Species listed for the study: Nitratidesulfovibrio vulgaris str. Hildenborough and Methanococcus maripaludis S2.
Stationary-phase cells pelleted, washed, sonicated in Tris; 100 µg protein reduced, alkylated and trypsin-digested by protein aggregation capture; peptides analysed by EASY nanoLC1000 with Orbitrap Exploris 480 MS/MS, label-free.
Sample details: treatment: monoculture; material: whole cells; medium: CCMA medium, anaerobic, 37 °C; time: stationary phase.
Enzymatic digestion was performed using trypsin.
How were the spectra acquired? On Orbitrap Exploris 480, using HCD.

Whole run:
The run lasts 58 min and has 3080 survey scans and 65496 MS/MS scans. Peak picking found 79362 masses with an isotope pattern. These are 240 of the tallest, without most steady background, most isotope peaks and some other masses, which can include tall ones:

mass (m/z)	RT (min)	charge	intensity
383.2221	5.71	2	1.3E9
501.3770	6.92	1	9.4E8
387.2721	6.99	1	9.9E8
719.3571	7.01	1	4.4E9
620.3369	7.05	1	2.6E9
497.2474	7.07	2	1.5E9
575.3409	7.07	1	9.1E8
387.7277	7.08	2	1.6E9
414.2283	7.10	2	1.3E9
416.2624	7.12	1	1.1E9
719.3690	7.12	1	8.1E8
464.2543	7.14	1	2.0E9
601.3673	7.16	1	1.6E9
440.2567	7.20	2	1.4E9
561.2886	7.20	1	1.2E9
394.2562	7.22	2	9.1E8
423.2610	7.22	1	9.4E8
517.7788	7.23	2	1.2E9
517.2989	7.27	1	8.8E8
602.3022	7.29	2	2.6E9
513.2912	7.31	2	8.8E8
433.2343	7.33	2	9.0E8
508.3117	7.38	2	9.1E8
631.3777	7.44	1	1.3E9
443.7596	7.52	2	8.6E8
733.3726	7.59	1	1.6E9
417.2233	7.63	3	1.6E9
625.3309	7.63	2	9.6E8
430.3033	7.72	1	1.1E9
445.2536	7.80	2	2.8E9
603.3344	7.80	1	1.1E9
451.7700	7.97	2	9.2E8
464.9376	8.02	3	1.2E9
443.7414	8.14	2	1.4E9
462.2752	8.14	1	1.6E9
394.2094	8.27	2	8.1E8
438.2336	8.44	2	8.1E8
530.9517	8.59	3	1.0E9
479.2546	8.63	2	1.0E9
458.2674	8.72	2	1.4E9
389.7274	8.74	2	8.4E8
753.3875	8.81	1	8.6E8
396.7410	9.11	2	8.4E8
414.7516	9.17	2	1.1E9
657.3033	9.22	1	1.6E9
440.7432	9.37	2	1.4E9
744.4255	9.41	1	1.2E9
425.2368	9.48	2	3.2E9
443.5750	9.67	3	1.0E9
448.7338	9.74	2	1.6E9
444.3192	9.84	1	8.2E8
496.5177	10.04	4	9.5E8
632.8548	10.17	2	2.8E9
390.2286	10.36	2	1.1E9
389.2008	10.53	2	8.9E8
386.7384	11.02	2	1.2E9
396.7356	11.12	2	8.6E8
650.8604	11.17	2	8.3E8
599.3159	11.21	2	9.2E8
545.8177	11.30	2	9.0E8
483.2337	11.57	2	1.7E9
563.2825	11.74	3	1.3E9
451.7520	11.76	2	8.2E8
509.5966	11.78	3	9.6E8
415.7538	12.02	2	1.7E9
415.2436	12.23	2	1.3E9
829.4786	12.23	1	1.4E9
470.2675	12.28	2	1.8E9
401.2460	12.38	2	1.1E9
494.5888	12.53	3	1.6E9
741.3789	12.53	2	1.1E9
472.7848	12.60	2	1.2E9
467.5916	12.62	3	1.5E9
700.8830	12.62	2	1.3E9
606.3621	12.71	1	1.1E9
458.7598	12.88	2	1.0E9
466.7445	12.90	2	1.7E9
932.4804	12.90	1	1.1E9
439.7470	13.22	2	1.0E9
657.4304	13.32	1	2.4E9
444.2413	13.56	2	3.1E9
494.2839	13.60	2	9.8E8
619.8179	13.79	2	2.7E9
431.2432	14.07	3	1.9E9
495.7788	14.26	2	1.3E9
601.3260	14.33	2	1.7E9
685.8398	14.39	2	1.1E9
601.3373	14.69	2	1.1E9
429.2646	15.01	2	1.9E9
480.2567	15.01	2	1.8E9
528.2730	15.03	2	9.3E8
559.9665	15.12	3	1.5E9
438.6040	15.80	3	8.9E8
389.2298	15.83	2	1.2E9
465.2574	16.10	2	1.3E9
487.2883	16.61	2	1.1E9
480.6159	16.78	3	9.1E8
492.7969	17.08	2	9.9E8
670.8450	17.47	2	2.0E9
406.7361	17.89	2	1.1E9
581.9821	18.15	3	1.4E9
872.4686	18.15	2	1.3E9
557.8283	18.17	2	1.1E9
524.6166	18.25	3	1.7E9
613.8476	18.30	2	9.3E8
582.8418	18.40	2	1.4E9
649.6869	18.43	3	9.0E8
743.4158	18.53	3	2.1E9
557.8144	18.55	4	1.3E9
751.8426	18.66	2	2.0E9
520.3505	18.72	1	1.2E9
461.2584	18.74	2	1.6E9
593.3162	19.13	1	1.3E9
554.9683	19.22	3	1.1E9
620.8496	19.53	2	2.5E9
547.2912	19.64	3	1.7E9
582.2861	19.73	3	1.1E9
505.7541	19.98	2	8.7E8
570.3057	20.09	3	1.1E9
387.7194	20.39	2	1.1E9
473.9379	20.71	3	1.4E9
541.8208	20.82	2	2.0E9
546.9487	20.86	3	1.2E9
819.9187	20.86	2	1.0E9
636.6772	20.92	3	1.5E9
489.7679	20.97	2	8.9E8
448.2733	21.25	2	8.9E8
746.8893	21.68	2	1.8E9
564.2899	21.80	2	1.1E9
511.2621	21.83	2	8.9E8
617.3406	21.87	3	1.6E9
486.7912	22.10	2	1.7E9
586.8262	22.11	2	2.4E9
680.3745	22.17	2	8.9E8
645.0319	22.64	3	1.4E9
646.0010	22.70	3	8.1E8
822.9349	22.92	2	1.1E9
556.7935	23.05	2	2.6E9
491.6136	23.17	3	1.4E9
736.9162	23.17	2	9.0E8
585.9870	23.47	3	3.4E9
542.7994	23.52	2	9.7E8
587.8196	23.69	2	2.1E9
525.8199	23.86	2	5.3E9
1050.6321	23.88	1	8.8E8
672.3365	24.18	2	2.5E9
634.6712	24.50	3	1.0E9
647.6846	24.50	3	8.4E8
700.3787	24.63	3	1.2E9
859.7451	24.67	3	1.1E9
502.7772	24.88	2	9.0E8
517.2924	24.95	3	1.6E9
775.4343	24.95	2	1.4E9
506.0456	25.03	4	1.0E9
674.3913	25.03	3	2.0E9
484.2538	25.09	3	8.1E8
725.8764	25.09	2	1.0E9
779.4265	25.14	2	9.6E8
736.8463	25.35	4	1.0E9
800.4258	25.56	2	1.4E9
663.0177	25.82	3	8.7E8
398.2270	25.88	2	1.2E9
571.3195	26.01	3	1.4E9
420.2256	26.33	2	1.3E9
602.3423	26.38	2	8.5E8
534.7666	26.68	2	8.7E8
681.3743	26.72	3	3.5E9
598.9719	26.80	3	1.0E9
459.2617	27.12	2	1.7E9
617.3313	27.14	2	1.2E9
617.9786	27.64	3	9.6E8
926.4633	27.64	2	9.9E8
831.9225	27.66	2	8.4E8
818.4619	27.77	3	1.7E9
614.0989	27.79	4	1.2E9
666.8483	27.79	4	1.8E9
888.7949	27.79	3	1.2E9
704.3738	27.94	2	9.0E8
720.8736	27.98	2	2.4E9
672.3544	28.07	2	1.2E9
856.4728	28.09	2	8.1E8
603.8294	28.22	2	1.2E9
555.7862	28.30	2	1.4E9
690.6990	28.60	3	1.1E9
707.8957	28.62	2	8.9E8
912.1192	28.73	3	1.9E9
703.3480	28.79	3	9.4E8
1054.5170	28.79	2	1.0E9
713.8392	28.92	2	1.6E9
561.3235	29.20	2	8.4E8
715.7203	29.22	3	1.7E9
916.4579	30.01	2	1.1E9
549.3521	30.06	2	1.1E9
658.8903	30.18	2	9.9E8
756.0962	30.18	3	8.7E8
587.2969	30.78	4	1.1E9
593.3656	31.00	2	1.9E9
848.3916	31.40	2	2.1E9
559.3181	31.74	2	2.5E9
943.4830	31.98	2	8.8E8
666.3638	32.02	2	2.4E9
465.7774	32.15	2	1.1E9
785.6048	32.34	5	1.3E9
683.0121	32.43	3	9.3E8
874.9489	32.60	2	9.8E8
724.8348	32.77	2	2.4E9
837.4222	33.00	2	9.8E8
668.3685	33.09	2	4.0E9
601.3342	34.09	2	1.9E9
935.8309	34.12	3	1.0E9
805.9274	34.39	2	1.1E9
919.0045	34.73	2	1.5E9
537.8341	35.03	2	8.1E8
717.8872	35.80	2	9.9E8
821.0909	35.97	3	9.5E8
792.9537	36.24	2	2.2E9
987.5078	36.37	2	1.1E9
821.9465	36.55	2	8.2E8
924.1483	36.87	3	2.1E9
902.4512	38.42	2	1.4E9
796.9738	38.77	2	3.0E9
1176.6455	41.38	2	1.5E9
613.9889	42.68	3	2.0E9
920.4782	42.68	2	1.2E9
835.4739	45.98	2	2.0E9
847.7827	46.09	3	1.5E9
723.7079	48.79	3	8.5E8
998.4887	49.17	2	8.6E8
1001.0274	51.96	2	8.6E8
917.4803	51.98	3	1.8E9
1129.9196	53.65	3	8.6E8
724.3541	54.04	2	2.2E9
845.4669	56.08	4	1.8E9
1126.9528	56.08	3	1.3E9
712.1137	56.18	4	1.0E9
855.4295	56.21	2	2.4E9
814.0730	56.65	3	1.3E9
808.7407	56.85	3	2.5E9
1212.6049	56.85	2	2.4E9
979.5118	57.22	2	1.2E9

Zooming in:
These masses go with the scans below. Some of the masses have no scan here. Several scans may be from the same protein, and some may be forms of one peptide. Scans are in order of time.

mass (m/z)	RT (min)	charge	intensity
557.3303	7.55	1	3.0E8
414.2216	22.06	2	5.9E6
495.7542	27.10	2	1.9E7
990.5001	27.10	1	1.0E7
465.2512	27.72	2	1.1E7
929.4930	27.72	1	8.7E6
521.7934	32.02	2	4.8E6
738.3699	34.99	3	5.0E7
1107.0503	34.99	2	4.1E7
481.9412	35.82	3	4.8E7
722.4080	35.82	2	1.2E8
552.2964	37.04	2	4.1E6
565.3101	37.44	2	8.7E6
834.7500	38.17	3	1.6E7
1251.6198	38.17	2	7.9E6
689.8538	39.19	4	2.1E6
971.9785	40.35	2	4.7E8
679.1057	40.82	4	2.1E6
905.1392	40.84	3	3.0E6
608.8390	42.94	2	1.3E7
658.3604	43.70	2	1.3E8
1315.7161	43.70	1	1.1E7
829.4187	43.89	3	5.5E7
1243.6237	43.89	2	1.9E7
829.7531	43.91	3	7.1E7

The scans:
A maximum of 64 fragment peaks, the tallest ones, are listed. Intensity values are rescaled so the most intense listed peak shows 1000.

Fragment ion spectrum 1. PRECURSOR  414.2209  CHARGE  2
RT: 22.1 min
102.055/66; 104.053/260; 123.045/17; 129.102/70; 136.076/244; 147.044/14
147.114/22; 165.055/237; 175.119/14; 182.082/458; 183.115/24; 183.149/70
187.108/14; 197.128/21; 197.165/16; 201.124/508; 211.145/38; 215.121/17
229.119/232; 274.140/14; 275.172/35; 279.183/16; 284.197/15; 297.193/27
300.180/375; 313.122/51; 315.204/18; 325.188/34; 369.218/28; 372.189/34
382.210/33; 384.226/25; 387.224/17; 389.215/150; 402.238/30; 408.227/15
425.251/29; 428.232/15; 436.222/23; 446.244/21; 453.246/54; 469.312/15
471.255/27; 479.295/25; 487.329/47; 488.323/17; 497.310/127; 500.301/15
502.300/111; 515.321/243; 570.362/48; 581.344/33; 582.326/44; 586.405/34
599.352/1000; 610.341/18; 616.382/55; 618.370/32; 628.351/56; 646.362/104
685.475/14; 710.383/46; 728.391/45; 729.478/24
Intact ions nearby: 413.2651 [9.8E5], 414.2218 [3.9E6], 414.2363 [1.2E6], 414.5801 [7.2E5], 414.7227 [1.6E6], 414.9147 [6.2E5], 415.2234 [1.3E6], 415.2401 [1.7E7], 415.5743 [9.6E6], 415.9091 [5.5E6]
Fragment matches:
y1 +Y: 182.082
y2 +M: 313.122
b3 +KSV: 315.204
b4 +S: 402.238
b5 +L: 515.321
b6 +M: 646.362
b3-H2O: 297.193
b4-H2O: 384.226
b5-H2O: 497.310
b6-H2O: 628.351
a5: 487.329
a6: 618.370
SVS internal: 274.140
SVSL internal: 387.224
immonium M: 104.053
immonium Y: 136.076
Suggested sequence: KSVSLMY [95%]

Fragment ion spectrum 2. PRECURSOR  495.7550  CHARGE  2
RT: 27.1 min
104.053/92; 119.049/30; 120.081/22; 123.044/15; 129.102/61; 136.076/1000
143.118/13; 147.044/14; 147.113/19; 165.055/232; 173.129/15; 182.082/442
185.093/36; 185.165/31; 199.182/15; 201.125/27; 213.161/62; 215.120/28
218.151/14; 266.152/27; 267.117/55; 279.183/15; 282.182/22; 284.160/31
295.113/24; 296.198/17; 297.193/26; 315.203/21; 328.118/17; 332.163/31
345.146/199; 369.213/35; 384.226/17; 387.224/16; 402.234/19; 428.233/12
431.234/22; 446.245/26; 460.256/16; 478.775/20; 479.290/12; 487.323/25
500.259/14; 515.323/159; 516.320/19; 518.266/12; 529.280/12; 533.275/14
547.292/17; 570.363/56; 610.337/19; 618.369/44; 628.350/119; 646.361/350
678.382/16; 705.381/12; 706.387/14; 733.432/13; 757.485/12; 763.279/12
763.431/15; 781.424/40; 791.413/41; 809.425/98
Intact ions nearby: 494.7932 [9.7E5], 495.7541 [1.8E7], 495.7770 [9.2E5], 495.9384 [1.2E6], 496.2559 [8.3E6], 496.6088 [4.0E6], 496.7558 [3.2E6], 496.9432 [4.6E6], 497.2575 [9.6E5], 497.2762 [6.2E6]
Against scan 1, the neutral mass is about 163.07 Da heavier. Shared peaks include scan 1's b3, b4, b5, b6 and y1.
Fragment matches:
y1 +Y: 182.082
y2 +Y: 345.146
b3 +KSV: 315.203
b4 +S: 402.234
b5 +L: 515.323
b6 +M: 646.361
b7 +Y: 809.425
b3-H2O: 297.193
b4-H2O: 384.226
b6-H2O: 628.350
b7-H2O: 791.413
a5: 487.323
a6: 618.369
a7: 781.424
SL-CO internal: 173.129
SL internal: 201.125
MY-CO internal: 267.117
MY internal: 295.113
SLM internal: 332.163
SVSL internal: 387.224
VSLM internal: 431.234
immonium M: 104.053
immonium Y: 136.076
Suggested sequence: KSVSLMYY [98%]

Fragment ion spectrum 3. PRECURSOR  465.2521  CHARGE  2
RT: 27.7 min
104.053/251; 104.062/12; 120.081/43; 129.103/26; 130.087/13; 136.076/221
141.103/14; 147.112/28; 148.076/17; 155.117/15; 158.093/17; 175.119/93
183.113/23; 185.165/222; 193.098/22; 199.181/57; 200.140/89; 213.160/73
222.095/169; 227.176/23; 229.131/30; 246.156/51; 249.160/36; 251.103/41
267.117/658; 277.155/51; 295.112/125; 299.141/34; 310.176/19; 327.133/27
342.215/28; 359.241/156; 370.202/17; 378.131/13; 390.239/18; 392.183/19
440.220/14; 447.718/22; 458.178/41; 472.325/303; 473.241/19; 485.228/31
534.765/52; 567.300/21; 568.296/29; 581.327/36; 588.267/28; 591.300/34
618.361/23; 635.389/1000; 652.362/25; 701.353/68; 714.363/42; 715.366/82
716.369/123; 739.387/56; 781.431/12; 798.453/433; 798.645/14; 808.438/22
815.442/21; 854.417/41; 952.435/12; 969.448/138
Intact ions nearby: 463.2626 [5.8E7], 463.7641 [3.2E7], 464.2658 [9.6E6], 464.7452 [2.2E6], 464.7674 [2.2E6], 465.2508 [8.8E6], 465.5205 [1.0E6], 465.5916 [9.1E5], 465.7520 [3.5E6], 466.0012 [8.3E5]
Fragment matches:
y1 +R: 175.119
y2 +A: 246.156
y3 +I: 359.241
y4 +L: 472.325
y5 +Y: 635.389
y6 +Y: 798.453
b2 +MY: 295.112
b3 +Y: 458.178
y1-NH3: 158.093
y2-NH3: 229.131
y3-NH3: 342.215
y5-NH3: 618.361
y6-NH3: 781.431
a2: 267.117
LI-CO internal: 199.181
LI internal: 227.176
YL-CO internal: 249.160
YL internal: 277.155
YY-CO internal: 299.141
YY internal: 327.133
YLI internal: 390.239
YYL internal: 440.220
immonium M: 104.053
immonium Y: 136.076
Suggested sequence: MYYLIAR [99%]

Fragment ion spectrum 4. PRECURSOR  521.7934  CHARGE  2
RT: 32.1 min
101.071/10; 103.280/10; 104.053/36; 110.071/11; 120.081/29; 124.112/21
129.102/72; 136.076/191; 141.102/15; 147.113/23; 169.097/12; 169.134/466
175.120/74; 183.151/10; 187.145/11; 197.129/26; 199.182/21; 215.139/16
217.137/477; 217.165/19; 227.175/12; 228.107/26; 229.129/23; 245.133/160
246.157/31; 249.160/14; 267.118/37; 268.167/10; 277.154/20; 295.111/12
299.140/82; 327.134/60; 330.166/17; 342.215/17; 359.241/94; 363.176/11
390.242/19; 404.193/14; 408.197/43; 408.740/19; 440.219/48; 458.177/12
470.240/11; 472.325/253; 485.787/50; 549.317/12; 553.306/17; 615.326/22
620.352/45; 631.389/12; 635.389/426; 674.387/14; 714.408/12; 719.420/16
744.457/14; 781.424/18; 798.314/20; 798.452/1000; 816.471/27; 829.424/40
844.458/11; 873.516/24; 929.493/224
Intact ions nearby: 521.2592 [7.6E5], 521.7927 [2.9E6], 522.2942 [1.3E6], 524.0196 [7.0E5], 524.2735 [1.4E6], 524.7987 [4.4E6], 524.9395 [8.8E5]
Relative to scan 3, the neutral mass is about 113.08 Da heavier. Recurring here: that scan's y1, y2, y3, y4, y5 and y6. Moved by the same mass: scan 3's b2 to 408.197 (b3 here).
Fragment matches:
y1 +R: 175.120
y2 +A: 246.157
y3 +I: 359.241
y4 +L: 472.325
y5 +Y: 635.389
y6 +Y: 798.452
y7 +M: 929.493
b2 +LM: 245.133
b3 +Y: 408.197
y2-NH3: 229.129
y3-NH3: 342.215
y6-NH3: 781.424
a2: 217.137
LI-CO internal: 199.182
LI internal: 227.175
YL-CO internal: 249.160
MY-CO internal: 267.118
YL internal: 277.154
MY internal: 295.111
YY-CO internal: 299.140
YY internal: 327.134
YLI internal: 390.242
YYL internal: 440.219
MYY internal: 458.177
YYLI internal: 553.306
immonium M: 104.053
immonium Y: 136.076
Suggested sequence: LMYYLIAR [99%]

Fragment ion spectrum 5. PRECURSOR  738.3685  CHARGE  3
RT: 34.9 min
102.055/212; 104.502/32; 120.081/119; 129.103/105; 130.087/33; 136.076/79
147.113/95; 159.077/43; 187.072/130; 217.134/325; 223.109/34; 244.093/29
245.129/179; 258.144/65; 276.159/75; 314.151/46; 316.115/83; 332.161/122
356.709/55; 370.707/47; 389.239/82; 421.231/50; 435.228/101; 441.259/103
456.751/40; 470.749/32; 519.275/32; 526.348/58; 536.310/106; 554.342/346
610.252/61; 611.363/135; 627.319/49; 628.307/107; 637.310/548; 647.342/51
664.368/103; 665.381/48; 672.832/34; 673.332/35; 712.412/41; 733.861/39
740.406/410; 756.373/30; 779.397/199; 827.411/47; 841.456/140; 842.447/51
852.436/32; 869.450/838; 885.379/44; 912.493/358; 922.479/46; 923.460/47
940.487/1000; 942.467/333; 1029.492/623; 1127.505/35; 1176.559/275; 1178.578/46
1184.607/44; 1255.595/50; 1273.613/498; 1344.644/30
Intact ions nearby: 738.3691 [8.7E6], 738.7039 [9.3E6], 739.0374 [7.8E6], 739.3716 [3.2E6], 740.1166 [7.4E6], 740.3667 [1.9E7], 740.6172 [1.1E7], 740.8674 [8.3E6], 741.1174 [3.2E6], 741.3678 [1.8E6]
Fragment matches:
y1 +K: 147.113
y2 +E: 276.159
y3 +L: 389.239
y4 +F: 536.310
y5 +Q: 664.368
y6 +D: 779.397
y7 +Y: 942.467
y8 +S: 1029.492
y9 +F: 1176.559
y10 +P: 1273.613
y10^2: 637.310
y11 +A: 1344.644
y11^2: 672.832
b4: 441.259
b5 +I: 554.342
b6 +G: 611.363
b7 +E: 740.406
b7^2: 370.707
b8 +E: 869.450
b8^2: 435.228
b9 +A: 940.487
b9^2: 470.749
b10^2 +P: 519.275
b11 +F: 1184.607
y1-H2O: 129.103
y1-NH3: 130.087
y2-H2O: 258.144
y5-NH3: 647.342
y10-H2O: 1255.595
y10-H2O^2: 628.307
b9-H2O: 922.479
b9-NH3: 923.460
b12-H2O^2: 627.319
a5: 526.348
a7: 712.412
a8: 841.456
a9: 912.493
GE-CO internal: 159.077
GE internal: 187.072
PF-CO internal: 217.134
DQ internal: 244.093
PF internal: 245.129
PFS-H2O internal: 314.151
GEE internal: 316.115
PFS internal: 332.161
PFSYD internal: 610.252
immonium E: 102.055
immonium F: 120.081
immonium Y: 136.076
y11^2 isotope: 673.332
Suggested sequence: NRGLIGEEAPFSYDQFLEK [99%]

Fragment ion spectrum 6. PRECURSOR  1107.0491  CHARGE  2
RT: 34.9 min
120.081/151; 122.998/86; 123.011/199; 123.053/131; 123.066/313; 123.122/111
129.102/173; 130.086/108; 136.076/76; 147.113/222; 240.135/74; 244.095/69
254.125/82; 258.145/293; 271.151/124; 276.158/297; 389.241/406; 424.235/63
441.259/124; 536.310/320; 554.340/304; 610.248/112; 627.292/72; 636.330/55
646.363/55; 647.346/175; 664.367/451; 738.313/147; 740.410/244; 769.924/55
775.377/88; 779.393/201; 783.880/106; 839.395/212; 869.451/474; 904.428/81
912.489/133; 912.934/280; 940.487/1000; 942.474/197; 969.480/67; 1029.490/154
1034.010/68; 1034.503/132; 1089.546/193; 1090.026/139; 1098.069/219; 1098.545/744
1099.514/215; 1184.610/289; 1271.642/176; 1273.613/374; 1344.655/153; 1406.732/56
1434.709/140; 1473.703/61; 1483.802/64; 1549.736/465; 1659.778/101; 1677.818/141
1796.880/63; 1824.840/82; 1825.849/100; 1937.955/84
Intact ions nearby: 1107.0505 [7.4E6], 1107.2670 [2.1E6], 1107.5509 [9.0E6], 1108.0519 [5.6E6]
Same neutral mass as scan 5, at another charge and at about the same time. Shared peaks include scan 5's y3, y4, y5, y6, y7, y8, y10 and y11.
Fragment matches:
y1 +K: 147.113
y2 +E: 276.158
y3 +L: 389.241
y4 +F: 536.310
y5 +Q: 664.367
y6 +D: 779.393
y7 +Y: 942.474
y8 +S: 1029.490
y10 +PF: 1273.613
y11 +A: 1344.655
y12 +E: 1473.703
y14 +GE: 1659.778
b2 +NR: 271.151
b4 +GL: 441.259
b5 +I: 554.340
b7 +GE: 740.410
b8 +E: 869.451
b9 +A: 940.487
b11 +PF: 1184.610
b12 +S: 1271.642
b12^2: 636.330
b13 +Y: 1434.709
b14 +D: 1549.736
b14^2: 775.377
b15 +Q: 1677.818
b15^2: 839.395
b16 +F: 1824.840
b16^2: 912.934
b17 +L: 1937.955
b17^2: 969.480
b18^2 +E: 1034.010
y1-H2O: 129.102
y1-NH3: 130.086
y2-H2O: 258.145
y5-H2O: 646.363
y5-NH3: 647.346
b2-NH3: 254.125
b4-NH3: 424.235
b16-NH3^2: 904.428
a9: 912.489
p-NH3^2: 1098.545
DQ internal: 244.095
PFSYDQ internal: 738.313
immonium F: 120.081
immonium Y: 136.076
b18^2 isotope: 1034.503
b16 isotope: 1825.849
Suggested sequence: NRGLIGEEAPFSYDQFLEK [99%]

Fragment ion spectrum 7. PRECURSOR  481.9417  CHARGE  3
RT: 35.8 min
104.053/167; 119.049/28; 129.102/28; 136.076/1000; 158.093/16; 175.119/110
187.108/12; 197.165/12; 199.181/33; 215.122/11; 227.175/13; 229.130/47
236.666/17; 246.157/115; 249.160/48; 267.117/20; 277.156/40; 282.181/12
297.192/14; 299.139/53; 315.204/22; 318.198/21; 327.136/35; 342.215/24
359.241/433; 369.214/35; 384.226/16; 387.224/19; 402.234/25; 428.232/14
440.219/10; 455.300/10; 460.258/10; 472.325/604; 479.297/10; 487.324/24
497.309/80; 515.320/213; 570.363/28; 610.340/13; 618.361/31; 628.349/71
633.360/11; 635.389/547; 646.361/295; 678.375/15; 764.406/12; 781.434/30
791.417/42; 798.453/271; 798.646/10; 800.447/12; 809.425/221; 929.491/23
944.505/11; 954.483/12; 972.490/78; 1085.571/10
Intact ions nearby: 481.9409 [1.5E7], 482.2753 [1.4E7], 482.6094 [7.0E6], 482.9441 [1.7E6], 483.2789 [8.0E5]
Against scan 4, this peptide measures about 401.23 Da heavier. Recurring here: that scan's y1, y2, y3, y4, y5, y6 and y7. Shifted by that mass: that scan's b2 to 646.361 (b6 here), b3 to 809.425 (b7 here).
Fragment matches:
y1 +R: 175.119
y2 +A: 246.157
y3 +I: 359.241
y4 +L: 472.325
y4^2: 236.666
y5 +Y: 635.389
y5^2: 318.198
y6 +Y: 798.453
y7 +M: 929.491
b3 +KSV: 315.204
b4 +S: 402.234
b5 +L: 515.320
b6 +M: 646.361
b7 +Y: 809.425
b8 +Y: 972.490
b9 +L: 1085.571
y1-NH3: 158.093
y2-NH3: 229.130
y3-NH3: 342.215
y4-NH3: 455.300
y5-NH3: 618.361
b3-H2O: 297.192
b4-H2O: 384.226
b5-H2O: 497.309
b5-H2O^2: 249.160
b6-H2O: 628.349
b7-H2O: 791.417
b8-H2O: 954.483
a5: 487.324
a7: 781.434
SV internal: 187.108
LI-CO internal: 199.181
LI internal: 227.175
YL internal: 277.156
YY-CO internal: 299.139
YY internal: 327.136
SVSL internal: 387.224
YYL internal: 440.219
immonium M: 104.053
immonium Y: 136.076
Suggested sequence: KSVSLMYYLIAR [99%]

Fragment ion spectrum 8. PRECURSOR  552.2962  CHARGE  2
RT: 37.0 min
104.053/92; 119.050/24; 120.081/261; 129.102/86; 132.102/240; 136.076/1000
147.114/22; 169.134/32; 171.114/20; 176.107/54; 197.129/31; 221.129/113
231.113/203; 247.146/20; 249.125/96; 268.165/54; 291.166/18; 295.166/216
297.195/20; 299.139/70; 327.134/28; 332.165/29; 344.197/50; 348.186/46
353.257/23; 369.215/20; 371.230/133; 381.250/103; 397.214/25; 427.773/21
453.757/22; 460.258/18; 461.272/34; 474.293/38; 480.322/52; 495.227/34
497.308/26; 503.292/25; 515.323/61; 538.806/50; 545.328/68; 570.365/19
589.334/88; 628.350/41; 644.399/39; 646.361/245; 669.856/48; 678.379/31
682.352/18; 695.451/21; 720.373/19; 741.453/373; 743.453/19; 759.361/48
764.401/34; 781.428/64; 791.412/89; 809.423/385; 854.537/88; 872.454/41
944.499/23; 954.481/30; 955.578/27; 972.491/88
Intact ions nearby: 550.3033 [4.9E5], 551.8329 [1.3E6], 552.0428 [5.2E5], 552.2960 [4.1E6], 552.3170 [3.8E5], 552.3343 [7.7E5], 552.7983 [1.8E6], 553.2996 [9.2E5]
Compared with scan 2, this peptide measures about 113.08 Da heavier. The peaks in common include that scan's b5, b6 and b7. Shifted by that mass: scan 2's y1 to 295.166 (y2 here).
Fragment matches:
y1 +L: 132.102
y2 +Y: 295.166
b5: 515.323
b6 +M: 646.361
b7 +Y: 809.423
b8 +Y: 972.491
b3-H2O: 297.195
b5-H2O: 497.308
b6-H2O: 628.350
b7-H2O: 791.412
b8-H2O: 954.481
a7: 781.428
a8: 944.499
YY-CO internal: 299.139
YY internal: 327.134
SLM internal: 332.165
SLMY internal: 495.227
immonium M: 104.053
immonium Y: 136.076
Suggested sequence: KSVSLMYYL [98%]

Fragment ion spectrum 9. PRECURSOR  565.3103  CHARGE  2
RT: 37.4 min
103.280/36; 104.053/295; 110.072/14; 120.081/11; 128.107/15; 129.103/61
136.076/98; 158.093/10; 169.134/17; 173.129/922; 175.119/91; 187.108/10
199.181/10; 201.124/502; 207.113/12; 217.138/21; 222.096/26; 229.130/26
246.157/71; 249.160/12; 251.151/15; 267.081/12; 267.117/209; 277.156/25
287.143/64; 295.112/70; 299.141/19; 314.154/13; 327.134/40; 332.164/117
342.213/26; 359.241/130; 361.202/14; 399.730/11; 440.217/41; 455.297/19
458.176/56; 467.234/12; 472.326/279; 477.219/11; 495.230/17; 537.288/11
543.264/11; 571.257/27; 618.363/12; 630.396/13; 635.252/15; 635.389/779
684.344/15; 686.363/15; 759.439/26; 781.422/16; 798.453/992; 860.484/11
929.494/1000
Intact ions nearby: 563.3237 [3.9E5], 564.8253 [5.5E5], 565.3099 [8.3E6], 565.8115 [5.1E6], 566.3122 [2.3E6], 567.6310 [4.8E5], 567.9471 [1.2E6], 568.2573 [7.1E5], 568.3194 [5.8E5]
Relative to scan 4, this peptide measures about 87.03 Da heavier. The peaks in common include scan 4's y1, y2, y3, y4, y5, y6 and y7. Shifted by that mass: that scan's b2 to 332.164 (b3 here), b3 to 495.230 (b4 here).
Fragment matches:
y1 +R: 175.119
y2 +A: 246.157
y3 +I: 359.241
y4 +L: 472.326
y5 +Y: 635.389
y6 +Y: 798.453
y6^2: 399.730
y7 +M: 929.494
b2 +SL: 201.124
b3 +M: 332.164
b4 +Y: 495.230
y1-NH3: 158.093
y2-NH3: 229.130
y3-NH3: 342.213
y4-NH3: 455.297
y5-NH3: 618.363
y6-NH3: 781.422
b3-H2O: 314.154
b4-H2O: 477.219
a2: 173.129
a4: 467.234
YL-CO internal: 249.160
MY-CO internal: 267.117
YL internal: 277.156
MY internal: 295.112
YY-CO internal: 299.141
YY internal: 327.134
YYL internal: 440.217
MYY internal: 458.176
LMYY internal: 571.257
immonium M: 104.053
immonium Y: 136.076
Suggested sequence: SLMYYLIAR [99%]

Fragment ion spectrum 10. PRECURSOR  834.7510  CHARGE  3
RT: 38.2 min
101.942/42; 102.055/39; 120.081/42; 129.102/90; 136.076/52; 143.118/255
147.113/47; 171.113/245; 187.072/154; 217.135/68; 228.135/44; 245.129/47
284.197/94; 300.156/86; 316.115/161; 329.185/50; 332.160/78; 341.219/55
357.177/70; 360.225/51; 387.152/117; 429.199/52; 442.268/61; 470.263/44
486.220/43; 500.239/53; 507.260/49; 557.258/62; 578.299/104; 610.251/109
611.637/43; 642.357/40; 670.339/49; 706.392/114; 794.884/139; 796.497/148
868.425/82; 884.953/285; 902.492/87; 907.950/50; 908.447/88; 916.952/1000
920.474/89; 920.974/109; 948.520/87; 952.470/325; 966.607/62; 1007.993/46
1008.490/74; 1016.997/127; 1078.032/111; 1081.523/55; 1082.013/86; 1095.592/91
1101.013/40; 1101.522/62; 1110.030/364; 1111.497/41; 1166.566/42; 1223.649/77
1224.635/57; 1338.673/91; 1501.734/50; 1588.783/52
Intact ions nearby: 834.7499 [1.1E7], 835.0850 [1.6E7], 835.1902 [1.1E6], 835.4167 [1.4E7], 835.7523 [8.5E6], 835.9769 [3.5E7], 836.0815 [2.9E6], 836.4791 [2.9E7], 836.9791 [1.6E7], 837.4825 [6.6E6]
Fragment matches:
y1 +K: 147.113
y3 +NV: 360.225
y4 +M[Oxidation]: 507.260
y5 +A: 578.299
y6 +K: 706.392
y8 +LE: 948.520
y9 +F: 1095.592
y10 +Q: 1223.649
y11 +D: 1338.673
y12 +Y: 1501.734
y13 +S: 1588.783
y13^2: 794.884
y14^2 +F: 868.425
y15^2 +P: 916.952
y16^2 +A: 952.470
y17^2 +E: 1016.997
y18^2 +E: 1081.523
y19^2 +G: 1110.030
y20^2 +I: 1166.566
b2 +GL: 171.113
b3 +I: 284.197
b4 +G: 341.219
b5 +E: 470.263
b7 +EA: 670.339
y1-H2O: 129.102
y15-CH4SO^2: 884.953
y15-H2O^2: 907.950
y15-NH3^2: 908.447
y16-CH4SO^2: 920.474
y17-H2O^2: 1007.993
y19-H2O^2: 1101.013
a2: 143.118
a5: 442.268
GE internal: 187.072
PF-CO internal: 217.135
PF internal: 245.129
IGE internal: 300.156
GEE internal: 316.115
EKA internal: 329.185
PFS internal: 332.160
GEEA internal: 387.152
IGEE internal: 429.199
PFSYD internal: 610.251
immonium E: 102.055
immonium F: 120.081
immonium Y: 136.076
y16-CH4SO^2 isotope: 920.974
y17-H2O^2 isotope: 1008.490
y19-H2O^2 isotope: 1101.522
Suggested sequence: GLIGEEAPFSYDQFLEKAM[Oxidation]NVK [99%]

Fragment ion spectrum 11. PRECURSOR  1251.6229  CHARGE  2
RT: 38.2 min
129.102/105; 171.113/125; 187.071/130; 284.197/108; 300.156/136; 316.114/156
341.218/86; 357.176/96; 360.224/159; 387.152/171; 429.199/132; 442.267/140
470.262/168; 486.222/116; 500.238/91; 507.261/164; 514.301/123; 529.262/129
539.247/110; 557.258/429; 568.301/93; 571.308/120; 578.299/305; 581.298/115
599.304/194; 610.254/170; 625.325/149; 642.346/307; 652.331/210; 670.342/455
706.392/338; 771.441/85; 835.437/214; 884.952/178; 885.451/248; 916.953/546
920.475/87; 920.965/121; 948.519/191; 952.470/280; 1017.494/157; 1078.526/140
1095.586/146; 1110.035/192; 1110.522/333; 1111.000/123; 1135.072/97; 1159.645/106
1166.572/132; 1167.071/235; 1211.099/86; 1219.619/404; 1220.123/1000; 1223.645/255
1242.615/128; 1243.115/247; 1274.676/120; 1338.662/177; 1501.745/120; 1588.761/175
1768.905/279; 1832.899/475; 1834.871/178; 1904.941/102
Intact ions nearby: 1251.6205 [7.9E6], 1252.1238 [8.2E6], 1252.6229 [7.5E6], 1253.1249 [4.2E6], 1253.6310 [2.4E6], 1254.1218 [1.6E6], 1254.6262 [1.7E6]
Same neutral mass as scan 10, in a different charge state and at about the same time. Recurring here: that scan's y10, y11, y12, y13, y15^2, y16^2, y19^2 and y20^2.
Fragment matches:
y3 +NVK: 360.224
y4 +M[Oxidation]: 507.261
y5 +A: 578.299
y6 +K: 706.392
y7 +E: 835.437
y8 +L: 948.519
y9 +F: 1095.586
y10 +Q: 1223.645
y11 +D: 1338.662
y12 +Y: 1501.745
y13 +S: 1588.761
y15 +PF: 1832.899
y15^2: 916.953
y16^2 +A: 952.470
y19^2 +GEE: 1110.035
y20^2 +I: 1166.572
b2 +GL: 171.113
b3 +I: 284.197
b4 +G: 341.218
b5 +E: 470.262
b6 +E: 599.304
b7 +A: 670.342
y1-H2O: 129.102
y5-CH4SO: 514.301
y7-CH4SO: 771.441
y10-CH4SO: 1159.645
y11-CH4SO: 1274.676
y15-CH4SO: 1768.905
y15-CH4SO^2: 884.952
y16-CH4SO^2: 920.475
b6-H2O: 581.298
b7-H2O: 652.331
a5: 442.267
a6: 571.308
a7: 642.346
p-CH4SO^2: 1219.619
p-H2O^2: 1242.615
p-NH3^2: 1243.115
GE internal: 187.071
IGE internal: 300.156
GEE internal: 316.114
GEEA internal: 387.152
IGEE internal: 429.199
PFSYD internal: 610.254
y15-CH4SO^2 isotope: 885.451
y20^2 isotope: 1167.071
p-CH4SO^2 isotope: 1220.123
Suggested sequence: GLIGEEAPFSYDQFLEKAM[Oxidation]NVK [99%]

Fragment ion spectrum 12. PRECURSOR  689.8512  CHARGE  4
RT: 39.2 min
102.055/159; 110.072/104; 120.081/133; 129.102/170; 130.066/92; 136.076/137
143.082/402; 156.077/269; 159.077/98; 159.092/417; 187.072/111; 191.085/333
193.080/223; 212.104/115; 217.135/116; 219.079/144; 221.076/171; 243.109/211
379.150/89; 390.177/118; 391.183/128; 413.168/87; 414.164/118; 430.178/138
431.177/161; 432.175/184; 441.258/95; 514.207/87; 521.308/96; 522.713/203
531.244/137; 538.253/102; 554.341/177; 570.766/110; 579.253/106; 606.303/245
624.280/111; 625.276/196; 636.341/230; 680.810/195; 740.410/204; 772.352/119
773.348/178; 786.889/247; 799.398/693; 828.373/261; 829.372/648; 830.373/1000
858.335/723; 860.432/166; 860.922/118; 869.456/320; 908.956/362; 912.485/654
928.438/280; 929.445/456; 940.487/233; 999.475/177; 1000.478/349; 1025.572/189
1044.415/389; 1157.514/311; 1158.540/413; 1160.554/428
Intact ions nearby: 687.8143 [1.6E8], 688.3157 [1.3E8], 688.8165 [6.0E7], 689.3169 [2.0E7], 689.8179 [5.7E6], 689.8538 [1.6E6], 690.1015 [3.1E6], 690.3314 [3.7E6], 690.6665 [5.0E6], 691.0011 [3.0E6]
Against scan 5, this peptide measures about 543.29 Da heavier. The peaks in common include scan 5's b4, b5, b7, b8 and b9. Shifted by that mass, divided by the ion's charge: scan 5's y10^2 to 908.956 (y15^2 here).
Fragment matches:
y13^2: 786.889
y14^2 +F: 860.432
y15^2 +P: 908.956
y15^3: 606.303
b4: 441.258
b5 +I: 554.341
b7 +GE: 740.410
b8 +E: 869.456
b9 +A: 940.487
y1-H2O: 129.102
y17-NH3^2: 1000.478
b3-NH3^2: 156.077
immonium E: 102.055
immonium F: 120.081
immonium Y: 136.076
Suggested sequence: NRGLIGEEAPFSYDQFLEKAMNVK [90%]
Probable co-eluting peptide: NGRDDNGEWLIYDFNLK (3+), giving y4 521.308, y5 636.341, y6 799.398, b8 858.335, y7 912.485, y8 1025.572, b9 1044.415

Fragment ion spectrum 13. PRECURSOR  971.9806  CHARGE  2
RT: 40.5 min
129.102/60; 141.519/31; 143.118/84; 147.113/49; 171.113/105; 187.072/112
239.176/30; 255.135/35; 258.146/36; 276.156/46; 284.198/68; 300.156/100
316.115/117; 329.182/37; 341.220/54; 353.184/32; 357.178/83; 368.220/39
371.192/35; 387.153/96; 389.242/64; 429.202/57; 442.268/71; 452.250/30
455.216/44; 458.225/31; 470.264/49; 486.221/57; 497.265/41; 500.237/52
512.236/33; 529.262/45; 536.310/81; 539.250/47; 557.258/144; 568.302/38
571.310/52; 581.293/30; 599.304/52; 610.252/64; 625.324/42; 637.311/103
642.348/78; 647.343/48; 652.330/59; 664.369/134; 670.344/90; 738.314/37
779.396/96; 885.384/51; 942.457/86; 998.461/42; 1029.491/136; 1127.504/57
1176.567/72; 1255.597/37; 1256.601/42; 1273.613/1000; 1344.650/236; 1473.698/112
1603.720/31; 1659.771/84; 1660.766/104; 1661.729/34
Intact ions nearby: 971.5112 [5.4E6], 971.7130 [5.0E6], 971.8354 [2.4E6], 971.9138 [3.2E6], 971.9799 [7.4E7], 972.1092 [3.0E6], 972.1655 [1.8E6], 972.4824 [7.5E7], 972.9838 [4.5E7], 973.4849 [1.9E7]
Compared with scan 6, this peptide measures about 270.14 Da lighter. Shared peaks include that scan's y5, y6, y7, y8, y10, y11, y12 and y14. Shifted by that mass: scan 6's b5 to 284.198 (b3 here), b7 to 470.264 (b5 here), b8 to 599.304 (b6 here), b9 to 670.344 (b7 here).
Fragment matches:
y1 +K: 147.113
y2 +E: 276.156
y3 +L: 389.242
y4 +F: 536.310
y5 +Q: 664.369
y6 +D: 779.396
y7 +Y: 942.457
y8 +S: 1029.491
y9 +F: 1176.567
y10 +P: 1273.613
y10^2: 637.311
y11 +A: 1344.650
y12 +E: 1473.698
y14 +GE: 1659.771
b2 +GL: 171.113
b3 +I: 284.198
b4 +G: 341.220
b5 +E: 470.264
b6 +E: 599.304
b7 +A: 670.344
y1-H2O: 129.102
y2-H2O: 258.146
y5-NH3: 647.343
y10-H2O: 1255.597
y10-NH3: 1256.601
b5-H2O: 452.250
b6-H2O: 581.293
b7-H2O: 652.330
a2: 143.118
a5: 442.268
a6: 571.310
a7: 642.348
GE internal: 187.072
IGE internal: 300.156
GEE internal: 316.115
GEEA internal: 387.153
IGEE internal: 429.202
PFSYD internal: 610.252
PFSYDQ internal: 738.314
y14 isotope: 1660.766
Suggested sequence: GLIGEEAPFSYDQFLEK [99%]

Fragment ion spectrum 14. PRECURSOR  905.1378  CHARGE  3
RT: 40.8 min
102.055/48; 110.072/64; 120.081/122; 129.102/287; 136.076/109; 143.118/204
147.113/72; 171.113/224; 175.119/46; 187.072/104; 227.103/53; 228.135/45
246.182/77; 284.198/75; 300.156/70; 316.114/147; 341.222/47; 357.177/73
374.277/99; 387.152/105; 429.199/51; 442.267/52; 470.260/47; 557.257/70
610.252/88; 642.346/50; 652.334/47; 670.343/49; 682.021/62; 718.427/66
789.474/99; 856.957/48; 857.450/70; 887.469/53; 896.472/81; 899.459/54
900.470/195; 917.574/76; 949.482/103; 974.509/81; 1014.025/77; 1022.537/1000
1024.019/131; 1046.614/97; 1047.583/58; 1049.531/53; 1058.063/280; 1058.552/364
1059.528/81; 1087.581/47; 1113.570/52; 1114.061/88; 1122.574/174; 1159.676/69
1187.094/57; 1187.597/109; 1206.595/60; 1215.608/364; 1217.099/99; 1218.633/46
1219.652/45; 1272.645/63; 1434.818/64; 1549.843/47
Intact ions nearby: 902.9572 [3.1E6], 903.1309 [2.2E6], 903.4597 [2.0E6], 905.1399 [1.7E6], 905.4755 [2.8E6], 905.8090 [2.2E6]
Compared with scan 13, this peptide measures about 770.44 Da heavier. Shared peaks include that scan's b2, b3, b4, b5, b7 and y1. Shifted by that mass, divided by the ion's charge: that scan's y2 to 1046.614 (y9 here), y5 to 1434.818 (y12 here), y6 to 1549.843 (y13 here), y10^2 to 1022.537 (y17^2 here).
Fragment matches:
y1 +K: 147.113
y2 +V: 246.182
y3 +K: 374.277
y6 +MNV: 718.427
y7 +A: 789.474
y9 +EK: 1046.614
y12 +QFL: 1434.818
y13 +D: 1549.843
y14^2 +Y: 856.957
y15^2 +S: 900.470
y17^2 +PF: 1022.537
y18^2 +A: 1058.063
y19^2 +E: 1122.574
y20^2 +E: 1187.094
y21^2 +G: 1215.608
b2 +GL: 171.113
b3 +I: 284.198
b4 +G: 341.222
b5 +E: 470.260
b7 +EA: 670.343
y1-H2O: 129.102
y17-NH3^2: 1014.025
y18-NH3^2: 1049.531
y19-H2O^2: 1113.570
y19-NH3^2: 1114.061
y21-H2O^2: 1206.595
b7-H2O: 652.334
a2: 143.118
a5: 442.267
a7: 642.346
p-NH3^3: 899.459
GE internal: 187.072
IGE internal: 300.156
GEE internal: 316.114
GEEA internal: 387.152
IGEE internal: 429.199
PFSYD internal: 610.252
immonium E: 102.055
immonium F: 120.081
immonium Y: 136.076
y20^2 isotope: 1187.597
Suggested sequence: GLIGEEAPFSYDQFLEKAMNVKVK [99%]

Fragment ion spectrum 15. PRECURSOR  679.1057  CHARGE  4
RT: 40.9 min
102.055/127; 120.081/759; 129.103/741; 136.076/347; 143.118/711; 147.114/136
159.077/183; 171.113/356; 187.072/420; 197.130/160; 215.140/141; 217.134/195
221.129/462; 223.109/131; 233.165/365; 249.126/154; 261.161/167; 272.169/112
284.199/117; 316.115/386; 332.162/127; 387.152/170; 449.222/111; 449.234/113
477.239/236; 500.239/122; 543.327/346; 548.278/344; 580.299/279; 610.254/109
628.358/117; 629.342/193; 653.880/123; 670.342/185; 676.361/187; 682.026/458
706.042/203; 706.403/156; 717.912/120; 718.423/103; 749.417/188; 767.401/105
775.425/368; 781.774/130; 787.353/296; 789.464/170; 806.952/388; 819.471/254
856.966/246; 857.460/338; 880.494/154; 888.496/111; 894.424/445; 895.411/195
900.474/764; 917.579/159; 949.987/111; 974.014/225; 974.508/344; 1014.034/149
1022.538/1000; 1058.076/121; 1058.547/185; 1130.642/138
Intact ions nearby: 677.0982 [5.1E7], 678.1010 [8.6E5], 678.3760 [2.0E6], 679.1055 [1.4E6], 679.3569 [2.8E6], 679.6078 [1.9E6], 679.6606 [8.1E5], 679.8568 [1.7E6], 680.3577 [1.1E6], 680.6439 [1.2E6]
The same neutral mass as scan 14, at another charge and at about the same time. Shared peaks include scan 14's b3, b7, y1, y6, y7, y14^2, y15^2 and y17^2.
Fragment matches:
y1 +K: 147.114
y6: 718.423
y7 +A: 789.464
y11^2: 653.880
y12^2 +Q: 717.912
y13^2 +D: 775.425
y14^2 +Y: 856.966
y15^2 +S: 900.474
y16^2 +F: 974.014
y17^2 +P: 1022.538
y17^3: 682.026
b2 +GL: 171.113
b3 +I: 284.199
b7: 670.342
b8 +P: 767.401
y1-H2O: 129.103
y17-NH3^2: 1014.034
a2: 143.118
GEE internal: 316.115
PFS internal: 332.162
GEEA internal: 387.152
PFSYD internal: 610.254
immonium E: 102.055
immonium F: 120.081
immonium Y: 136.076
y16^2 isotope: 974.508
Suggested sequence: GLIGEEAPFSYDQFLEKAMNVKVK [99%]

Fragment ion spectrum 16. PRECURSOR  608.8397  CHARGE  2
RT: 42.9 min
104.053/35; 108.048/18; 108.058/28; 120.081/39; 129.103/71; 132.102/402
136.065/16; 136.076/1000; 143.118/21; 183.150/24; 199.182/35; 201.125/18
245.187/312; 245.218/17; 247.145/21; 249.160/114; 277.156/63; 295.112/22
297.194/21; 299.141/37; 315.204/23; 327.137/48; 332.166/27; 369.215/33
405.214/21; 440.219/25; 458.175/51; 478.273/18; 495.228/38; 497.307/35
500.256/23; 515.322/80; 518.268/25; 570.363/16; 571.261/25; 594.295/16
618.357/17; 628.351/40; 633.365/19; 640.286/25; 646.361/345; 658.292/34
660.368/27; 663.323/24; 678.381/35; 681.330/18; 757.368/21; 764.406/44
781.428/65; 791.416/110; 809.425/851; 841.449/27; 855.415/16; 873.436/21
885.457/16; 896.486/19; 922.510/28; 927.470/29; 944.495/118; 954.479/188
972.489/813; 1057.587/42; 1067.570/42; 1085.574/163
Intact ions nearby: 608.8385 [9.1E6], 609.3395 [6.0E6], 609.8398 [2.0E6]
Compared with scan 8, the neutral mass is about 113.09 Da heavier. Shared peaks include that scan's b5, b6, b7, b8 and y1.
Fragment matches:
y1 +I: 132.102
y2 +L: 245.187
b3 +KSV: 315.204
b5 +SL: 515.322
b6 +M: 646.361
b7 +Y: 809.425
b7^2: 405.214
b8 +Y: 972.489
b9 +L: 1085.574
b3-H2O: 297.194
b5-H2O: 497.307
b5-H2O^2: 249.160
b6-H2O: 628.351
b7-H2O: 791.416
b8-H2O: 954.479
b9-H2O: 1067.570
a7: 781.428
a8: 944.495
SL internal: 201.125
YL internal: 277.156
MY internal: 295.112
YY-CO internal: 299.141
YY internal: 327.137
SLM internal: 332.166
YYL internal: 440.219
MYY internal: 458.175
SLMY internal: 495.228
LMYY internal: 571.261
immonium M: 104.053
immonium Y: 136.076
Suggested sequence: KSVSLMYYLI [99%]

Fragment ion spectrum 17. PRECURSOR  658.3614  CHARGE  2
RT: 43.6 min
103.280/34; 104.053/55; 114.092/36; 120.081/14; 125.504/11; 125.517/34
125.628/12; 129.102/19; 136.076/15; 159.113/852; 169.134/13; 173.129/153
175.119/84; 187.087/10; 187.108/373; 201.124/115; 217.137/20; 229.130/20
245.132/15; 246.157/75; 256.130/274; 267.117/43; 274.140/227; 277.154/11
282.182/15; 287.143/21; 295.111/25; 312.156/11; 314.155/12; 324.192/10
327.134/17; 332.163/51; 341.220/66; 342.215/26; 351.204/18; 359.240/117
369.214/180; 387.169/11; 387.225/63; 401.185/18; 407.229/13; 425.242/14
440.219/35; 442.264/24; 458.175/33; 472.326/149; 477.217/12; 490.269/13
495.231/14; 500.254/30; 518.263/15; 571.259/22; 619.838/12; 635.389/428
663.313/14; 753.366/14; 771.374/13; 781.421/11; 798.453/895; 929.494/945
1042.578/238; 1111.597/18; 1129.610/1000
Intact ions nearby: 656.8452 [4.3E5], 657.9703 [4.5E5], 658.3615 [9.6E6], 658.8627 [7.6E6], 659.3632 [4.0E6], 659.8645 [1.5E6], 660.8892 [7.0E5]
Relative to scan 7, this peptide measures about 128.10 Da lighter. Recurring here: scan 7's y1, y2, y3, y4, y5, y6 and y7. Moved by the same mass: scan 7's b3 to 187.108 (b2 here), b4 to 274.140 (b3 here), b5 to 387.225 (b4 here), b6 to 518.263 (b5 here).
Fragment matches:
y1 +R: 175.119
y2 +A: 246.157
y3 +I: 359.240
y4 +L: 472.326
y5 +Y: 635.389
y6 +Y: 798.453
y7 +M: 929.494
y8 +L: 1042.578
y9 +S: 1129.610
b2 +SV: 187.108
b3 +S: 274.140
b4 +L: 387.225
b5 +M: 518.263
y2-NH3: 229.130
y3-NH3: 342.215
y6-NH3: 781.421
y9-H2O: 1111.597
b3-H2O: 256.130
b4-H2O: 369.214
b5-H2O: 500.254
b6-H2O: 663.313
a2: 159.113
a5: 490.269
SL-CO internal: 173.129
SL internal: 201.124
LM-CO internal: 217.137
LM internal: 245.132
MY-CO internal: 267.117
YL internal: 277.154
MY internal: 295.111
SLM-H2O internal: 314.155
YY internal: 327.134
SLM internal: 332.163
YYL internal: 440.219
MYY internal: 458.175
SLMY internal: 495.231
LMYY internal: 571.259
immonium M: 104.053
immonium Y: 136.076
Suggested sequence: SVSLMYYLIAR [99%]

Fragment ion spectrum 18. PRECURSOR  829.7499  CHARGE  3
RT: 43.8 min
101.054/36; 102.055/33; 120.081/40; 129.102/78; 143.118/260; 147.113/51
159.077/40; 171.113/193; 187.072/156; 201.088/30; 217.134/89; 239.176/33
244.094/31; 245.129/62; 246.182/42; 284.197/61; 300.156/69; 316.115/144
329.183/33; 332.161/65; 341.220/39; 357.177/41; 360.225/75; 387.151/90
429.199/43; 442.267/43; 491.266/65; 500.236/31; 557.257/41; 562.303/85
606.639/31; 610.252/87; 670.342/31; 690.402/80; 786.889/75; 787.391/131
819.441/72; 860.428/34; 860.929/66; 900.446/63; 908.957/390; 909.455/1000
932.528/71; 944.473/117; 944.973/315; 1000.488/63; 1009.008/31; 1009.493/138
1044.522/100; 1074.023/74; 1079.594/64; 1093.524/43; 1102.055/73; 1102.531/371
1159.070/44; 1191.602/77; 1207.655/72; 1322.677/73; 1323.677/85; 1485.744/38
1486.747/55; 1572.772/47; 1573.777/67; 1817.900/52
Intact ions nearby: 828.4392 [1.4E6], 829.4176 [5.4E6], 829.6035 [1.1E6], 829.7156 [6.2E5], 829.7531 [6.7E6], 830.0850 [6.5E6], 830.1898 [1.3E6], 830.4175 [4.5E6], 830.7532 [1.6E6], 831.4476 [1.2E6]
Compared with scan 10, this peptide measures about 15.00 Da lighter. The peaks in common include scan 10's b2, b3, b4, b7, y1 and y3. Moved by the same mass, divided by the ion's charge: that scan's y11 to 1323.677, y12 to 1486.747, y13 to 1573.777, y13^2 to 787.391, y14^2 to 860.929.
Fragment matches:
y1 +K: 147.113
y2 +V: 246.182
y3 +N: 360.225
y4 +M: 491.266
y5 +A: 562.303
y6 +K: 690.402
y7 +E: 819.441
y8 +L: 932.528
y9 +F: 1079.594
y11 +DQ[Deamidated]: 1323.677
y12 +Y: 1486.747
y13 +S: 1573.777
y13^2: 787.391
y14^2 +F: 860.929
y15 +P: 1817.900
y15^2: 909.455
y16^2 +A: 944.973
y17^2 +E: 1009.493
y18^2 +E: 1074.023
y19^2 +G: 1102.531
y20^2 +I: 1159.070
b2 +GL: 171.113
b3 +I: 284.197
b4 +G: 341.220
b7 +EEA: 670.342
y1-H2O: 129.102
y10-NH3: 1191.602
y15-H2O^2: 900.446
y17-H2O^2: 1000.488
y19-H2O^2: 1093.524
a2: 143.118
GE-CO internal: 159.077
GE internal: 187.072
EA internal: 201.088
PF-CO internal: 217.134
PF internal: 245.129
IGE internal: 300.156
GEE internal: 316.115
EKA internal: 329.183
PFS internal: 332.161
GEEA internal: 387.151
IGEE internal: 429.199
LEKA internal: 442.267
PFSYD internal: 610.252
immonium E: 102.055
immonium F: 120.081
Suggested sequence: GLIGEEAPFSYDQ[Deamidated]FLEKAMNVK [60%]

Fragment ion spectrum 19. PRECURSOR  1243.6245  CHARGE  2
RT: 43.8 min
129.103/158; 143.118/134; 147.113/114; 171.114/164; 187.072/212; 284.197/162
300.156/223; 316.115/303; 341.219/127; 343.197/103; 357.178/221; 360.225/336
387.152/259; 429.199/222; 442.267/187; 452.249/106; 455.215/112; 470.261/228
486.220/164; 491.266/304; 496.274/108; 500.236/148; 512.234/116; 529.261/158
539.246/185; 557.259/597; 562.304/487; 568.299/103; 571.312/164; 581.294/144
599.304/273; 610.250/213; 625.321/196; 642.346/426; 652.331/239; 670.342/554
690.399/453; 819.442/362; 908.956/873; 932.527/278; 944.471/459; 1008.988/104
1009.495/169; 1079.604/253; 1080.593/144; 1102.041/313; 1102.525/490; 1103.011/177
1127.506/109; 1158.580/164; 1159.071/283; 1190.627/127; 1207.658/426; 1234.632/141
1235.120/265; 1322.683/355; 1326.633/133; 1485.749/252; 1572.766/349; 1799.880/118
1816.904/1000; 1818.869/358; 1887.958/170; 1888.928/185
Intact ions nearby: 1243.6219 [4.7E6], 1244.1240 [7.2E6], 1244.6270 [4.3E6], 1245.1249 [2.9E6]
Compared with scan 10, this peptide measures about 16.00 Da lighter. The peaks in common include that scan's b2, b3, b4, b5, b7, y1 and y3. Moved by the same mass: that scan's y4 to 491.266, y5 to 562.304, y6 to 690.399, y8 to 932.527, y9 to 1079.604.
Fragment matches:
y1 +K: 147.113
y3 +NV: 360.225
y4 +M: 491.266
y5 +A: 562.304
y6 +K: 690.399
y7 +E: 819.442
y8 +L: 932.527
y9 +F: 1079.604
y10 +Q: 1207.658
y11 +D: 1322.683
y12 +Y: 1485.749
y13 +S: 1572.766
y15 +PF: 1816.904
y15^2: 908.956
y16 +A: 1887.958
y16^2: 944.471
y17^2 +E: 1008.988
y19^2 +GE: 1102.041
y20^2 +I: 1158.580
b2 +GL: 171.114
b3 +I: 284.197
b4 +G: 341.219
b5 +E: 470.261
b6 +E: 599.304
b7 +A: 670.342
y1-H2O: 129.103
y3-NH3: 343.197
y10-NH3: 1190.627
y15-NH3: 1799.880
b5-H2O: 452.249
b6-H2O: 581.294
b7-H2O: 652.331
a2: 143.118
a5: 442.267
a6: 571.312
a7: 642.346
p-H2O^2: 1234.632
p-NH3^2: 1235.120
GE internal: 187.072
IGE internal: 300.156
GEE internal: 316.115
GEEA internal: 387.152
IGEE internal: 429.199
PFSYD internal: 610.250
y17^2 isotope: 1009.495
Suggested sequence: GLIGEEAPFSYDQFLEKAMNVK [99%]

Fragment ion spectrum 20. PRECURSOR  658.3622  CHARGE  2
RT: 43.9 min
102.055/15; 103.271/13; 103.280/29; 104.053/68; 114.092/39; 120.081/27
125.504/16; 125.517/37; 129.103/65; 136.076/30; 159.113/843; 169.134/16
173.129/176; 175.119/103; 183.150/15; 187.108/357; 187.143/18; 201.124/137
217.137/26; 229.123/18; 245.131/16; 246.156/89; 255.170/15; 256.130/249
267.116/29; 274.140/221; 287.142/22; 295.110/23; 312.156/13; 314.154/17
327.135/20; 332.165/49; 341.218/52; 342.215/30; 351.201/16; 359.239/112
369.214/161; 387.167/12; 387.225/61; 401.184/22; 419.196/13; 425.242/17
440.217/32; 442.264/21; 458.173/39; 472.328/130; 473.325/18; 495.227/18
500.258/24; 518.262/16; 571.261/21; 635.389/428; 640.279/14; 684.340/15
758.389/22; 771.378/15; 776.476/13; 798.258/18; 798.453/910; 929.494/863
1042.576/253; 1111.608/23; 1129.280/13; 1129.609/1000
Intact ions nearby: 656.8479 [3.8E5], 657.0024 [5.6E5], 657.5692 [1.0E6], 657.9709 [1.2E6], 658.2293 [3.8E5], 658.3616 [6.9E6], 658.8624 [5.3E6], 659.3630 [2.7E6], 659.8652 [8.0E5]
The same precursor as scan 17 and at about the same time. Shared peaks include that scan's y2, y3, y4, y5, y6, y7, y8 and y9.
Fragment matches:
y1 +R: 175.119
y2 +A: 246.156
y3 +I: 359.239
y4 +L: 472.328
y5 +Y: 635.389
y6 +Y: 798.453
y7 +M: 929.494
y8 +L: 1042.576
y9 +S: 1129.609
b2 +SV: 187.108
b3 +S: 274.140
b4 +L: 387.225
b5 +M: 518.262
y3-NH3: 342.215
y9-H2O: 1111.608
b3-H2O: 256.130
b4-H2O: 369.214
b5-H2O: 500.258
a2: 159.113
SL-CO internal: 173.129
SL internal: 201.124
LM-CO internal: 217.137
LM internal: 245.131
MY-CO internal: 267.116
MY internal: 295.110
SLM-H2O internal: 314.154
YY internal: 327.135
SLM internal: 332.165
YYL internal: 440.217
MYY internal: 458.173
SLMY internal: 495.227
LMYY internal: 571.261
immonium M: 104.053
immonium Y: 136.076
Suggested sequence: SVSLMYYLIAR [99%]

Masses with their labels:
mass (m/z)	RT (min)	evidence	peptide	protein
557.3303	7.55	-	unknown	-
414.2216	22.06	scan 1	KSVSLMY	rps2
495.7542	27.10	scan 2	KSVSLMYY	rps2
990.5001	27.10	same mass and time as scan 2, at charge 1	KSVSLMYY	rps2
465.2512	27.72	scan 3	MYYLIAR	rps2
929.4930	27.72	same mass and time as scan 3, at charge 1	MYYLIAR	rps2
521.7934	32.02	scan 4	LMYYLIAR	rps2
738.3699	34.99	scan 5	NRGLIGEEAPFSYDQFLEK	rps2
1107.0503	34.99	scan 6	NRGLIGEEAPFSYDQFLEK	rps2
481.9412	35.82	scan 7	KSVSLMYYLIAR	rps2
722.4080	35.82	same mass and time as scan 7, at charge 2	KSVSLMYYLIAR	rps2
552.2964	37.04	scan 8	KSVSLMYYL	rps2
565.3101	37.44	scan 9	SLMYYLIAR	rps2
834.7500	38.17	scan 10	GLIGEEAPFSYDQFLEKAM[Oxidation]NVK	rps2
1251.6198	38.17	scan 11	GLIGEEAPFSYDQFLEKAM[Oxidation]NVK	rps2
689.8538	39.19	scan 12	NRGLIGEEAPFSYDQFLEKAMNVK	rps2
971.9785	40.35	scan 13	GLIGEEAPFSYDQFLEK	rps2
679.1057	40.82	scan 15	GLIGEEAPFSYDQFLEKAMNVKVK	rps2
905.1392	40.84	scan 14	GLIGEEAPFSYDQFLEKAMNVKVK	rps2
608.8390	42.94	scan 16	KSVSLMYYLI	rps2
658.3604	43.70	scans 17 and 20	SVSLMYYLIAR	rps2
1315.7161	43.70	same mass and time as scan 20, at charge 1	SVSLMYYLIAR	rps2
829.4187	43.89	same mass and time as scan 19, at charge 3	GLIGEEAPFSYDQFLEKAMNVK	rps2
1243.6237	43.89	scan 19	GLIGEEAPFSYDQFLEKAMNVK	rps2
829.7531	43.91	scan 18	GLIGEEAPFSYDQ[Deamidated]FLEKAMNVK (uncertain)	rps2, if the peptide is right

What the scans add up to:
- Scans 1, 2, 3, 4, 5, 6, 7, 8, 9, 10, 11, 12, 13, 14, 15, 16, 17, 19 and 20: 14 peptides of Small ribosomal subunit protein uS2 (rps2, Q6LZG2). These scans cover residues 163-174 and 179-204 of its 220 residues. Scan 18 may belong here too.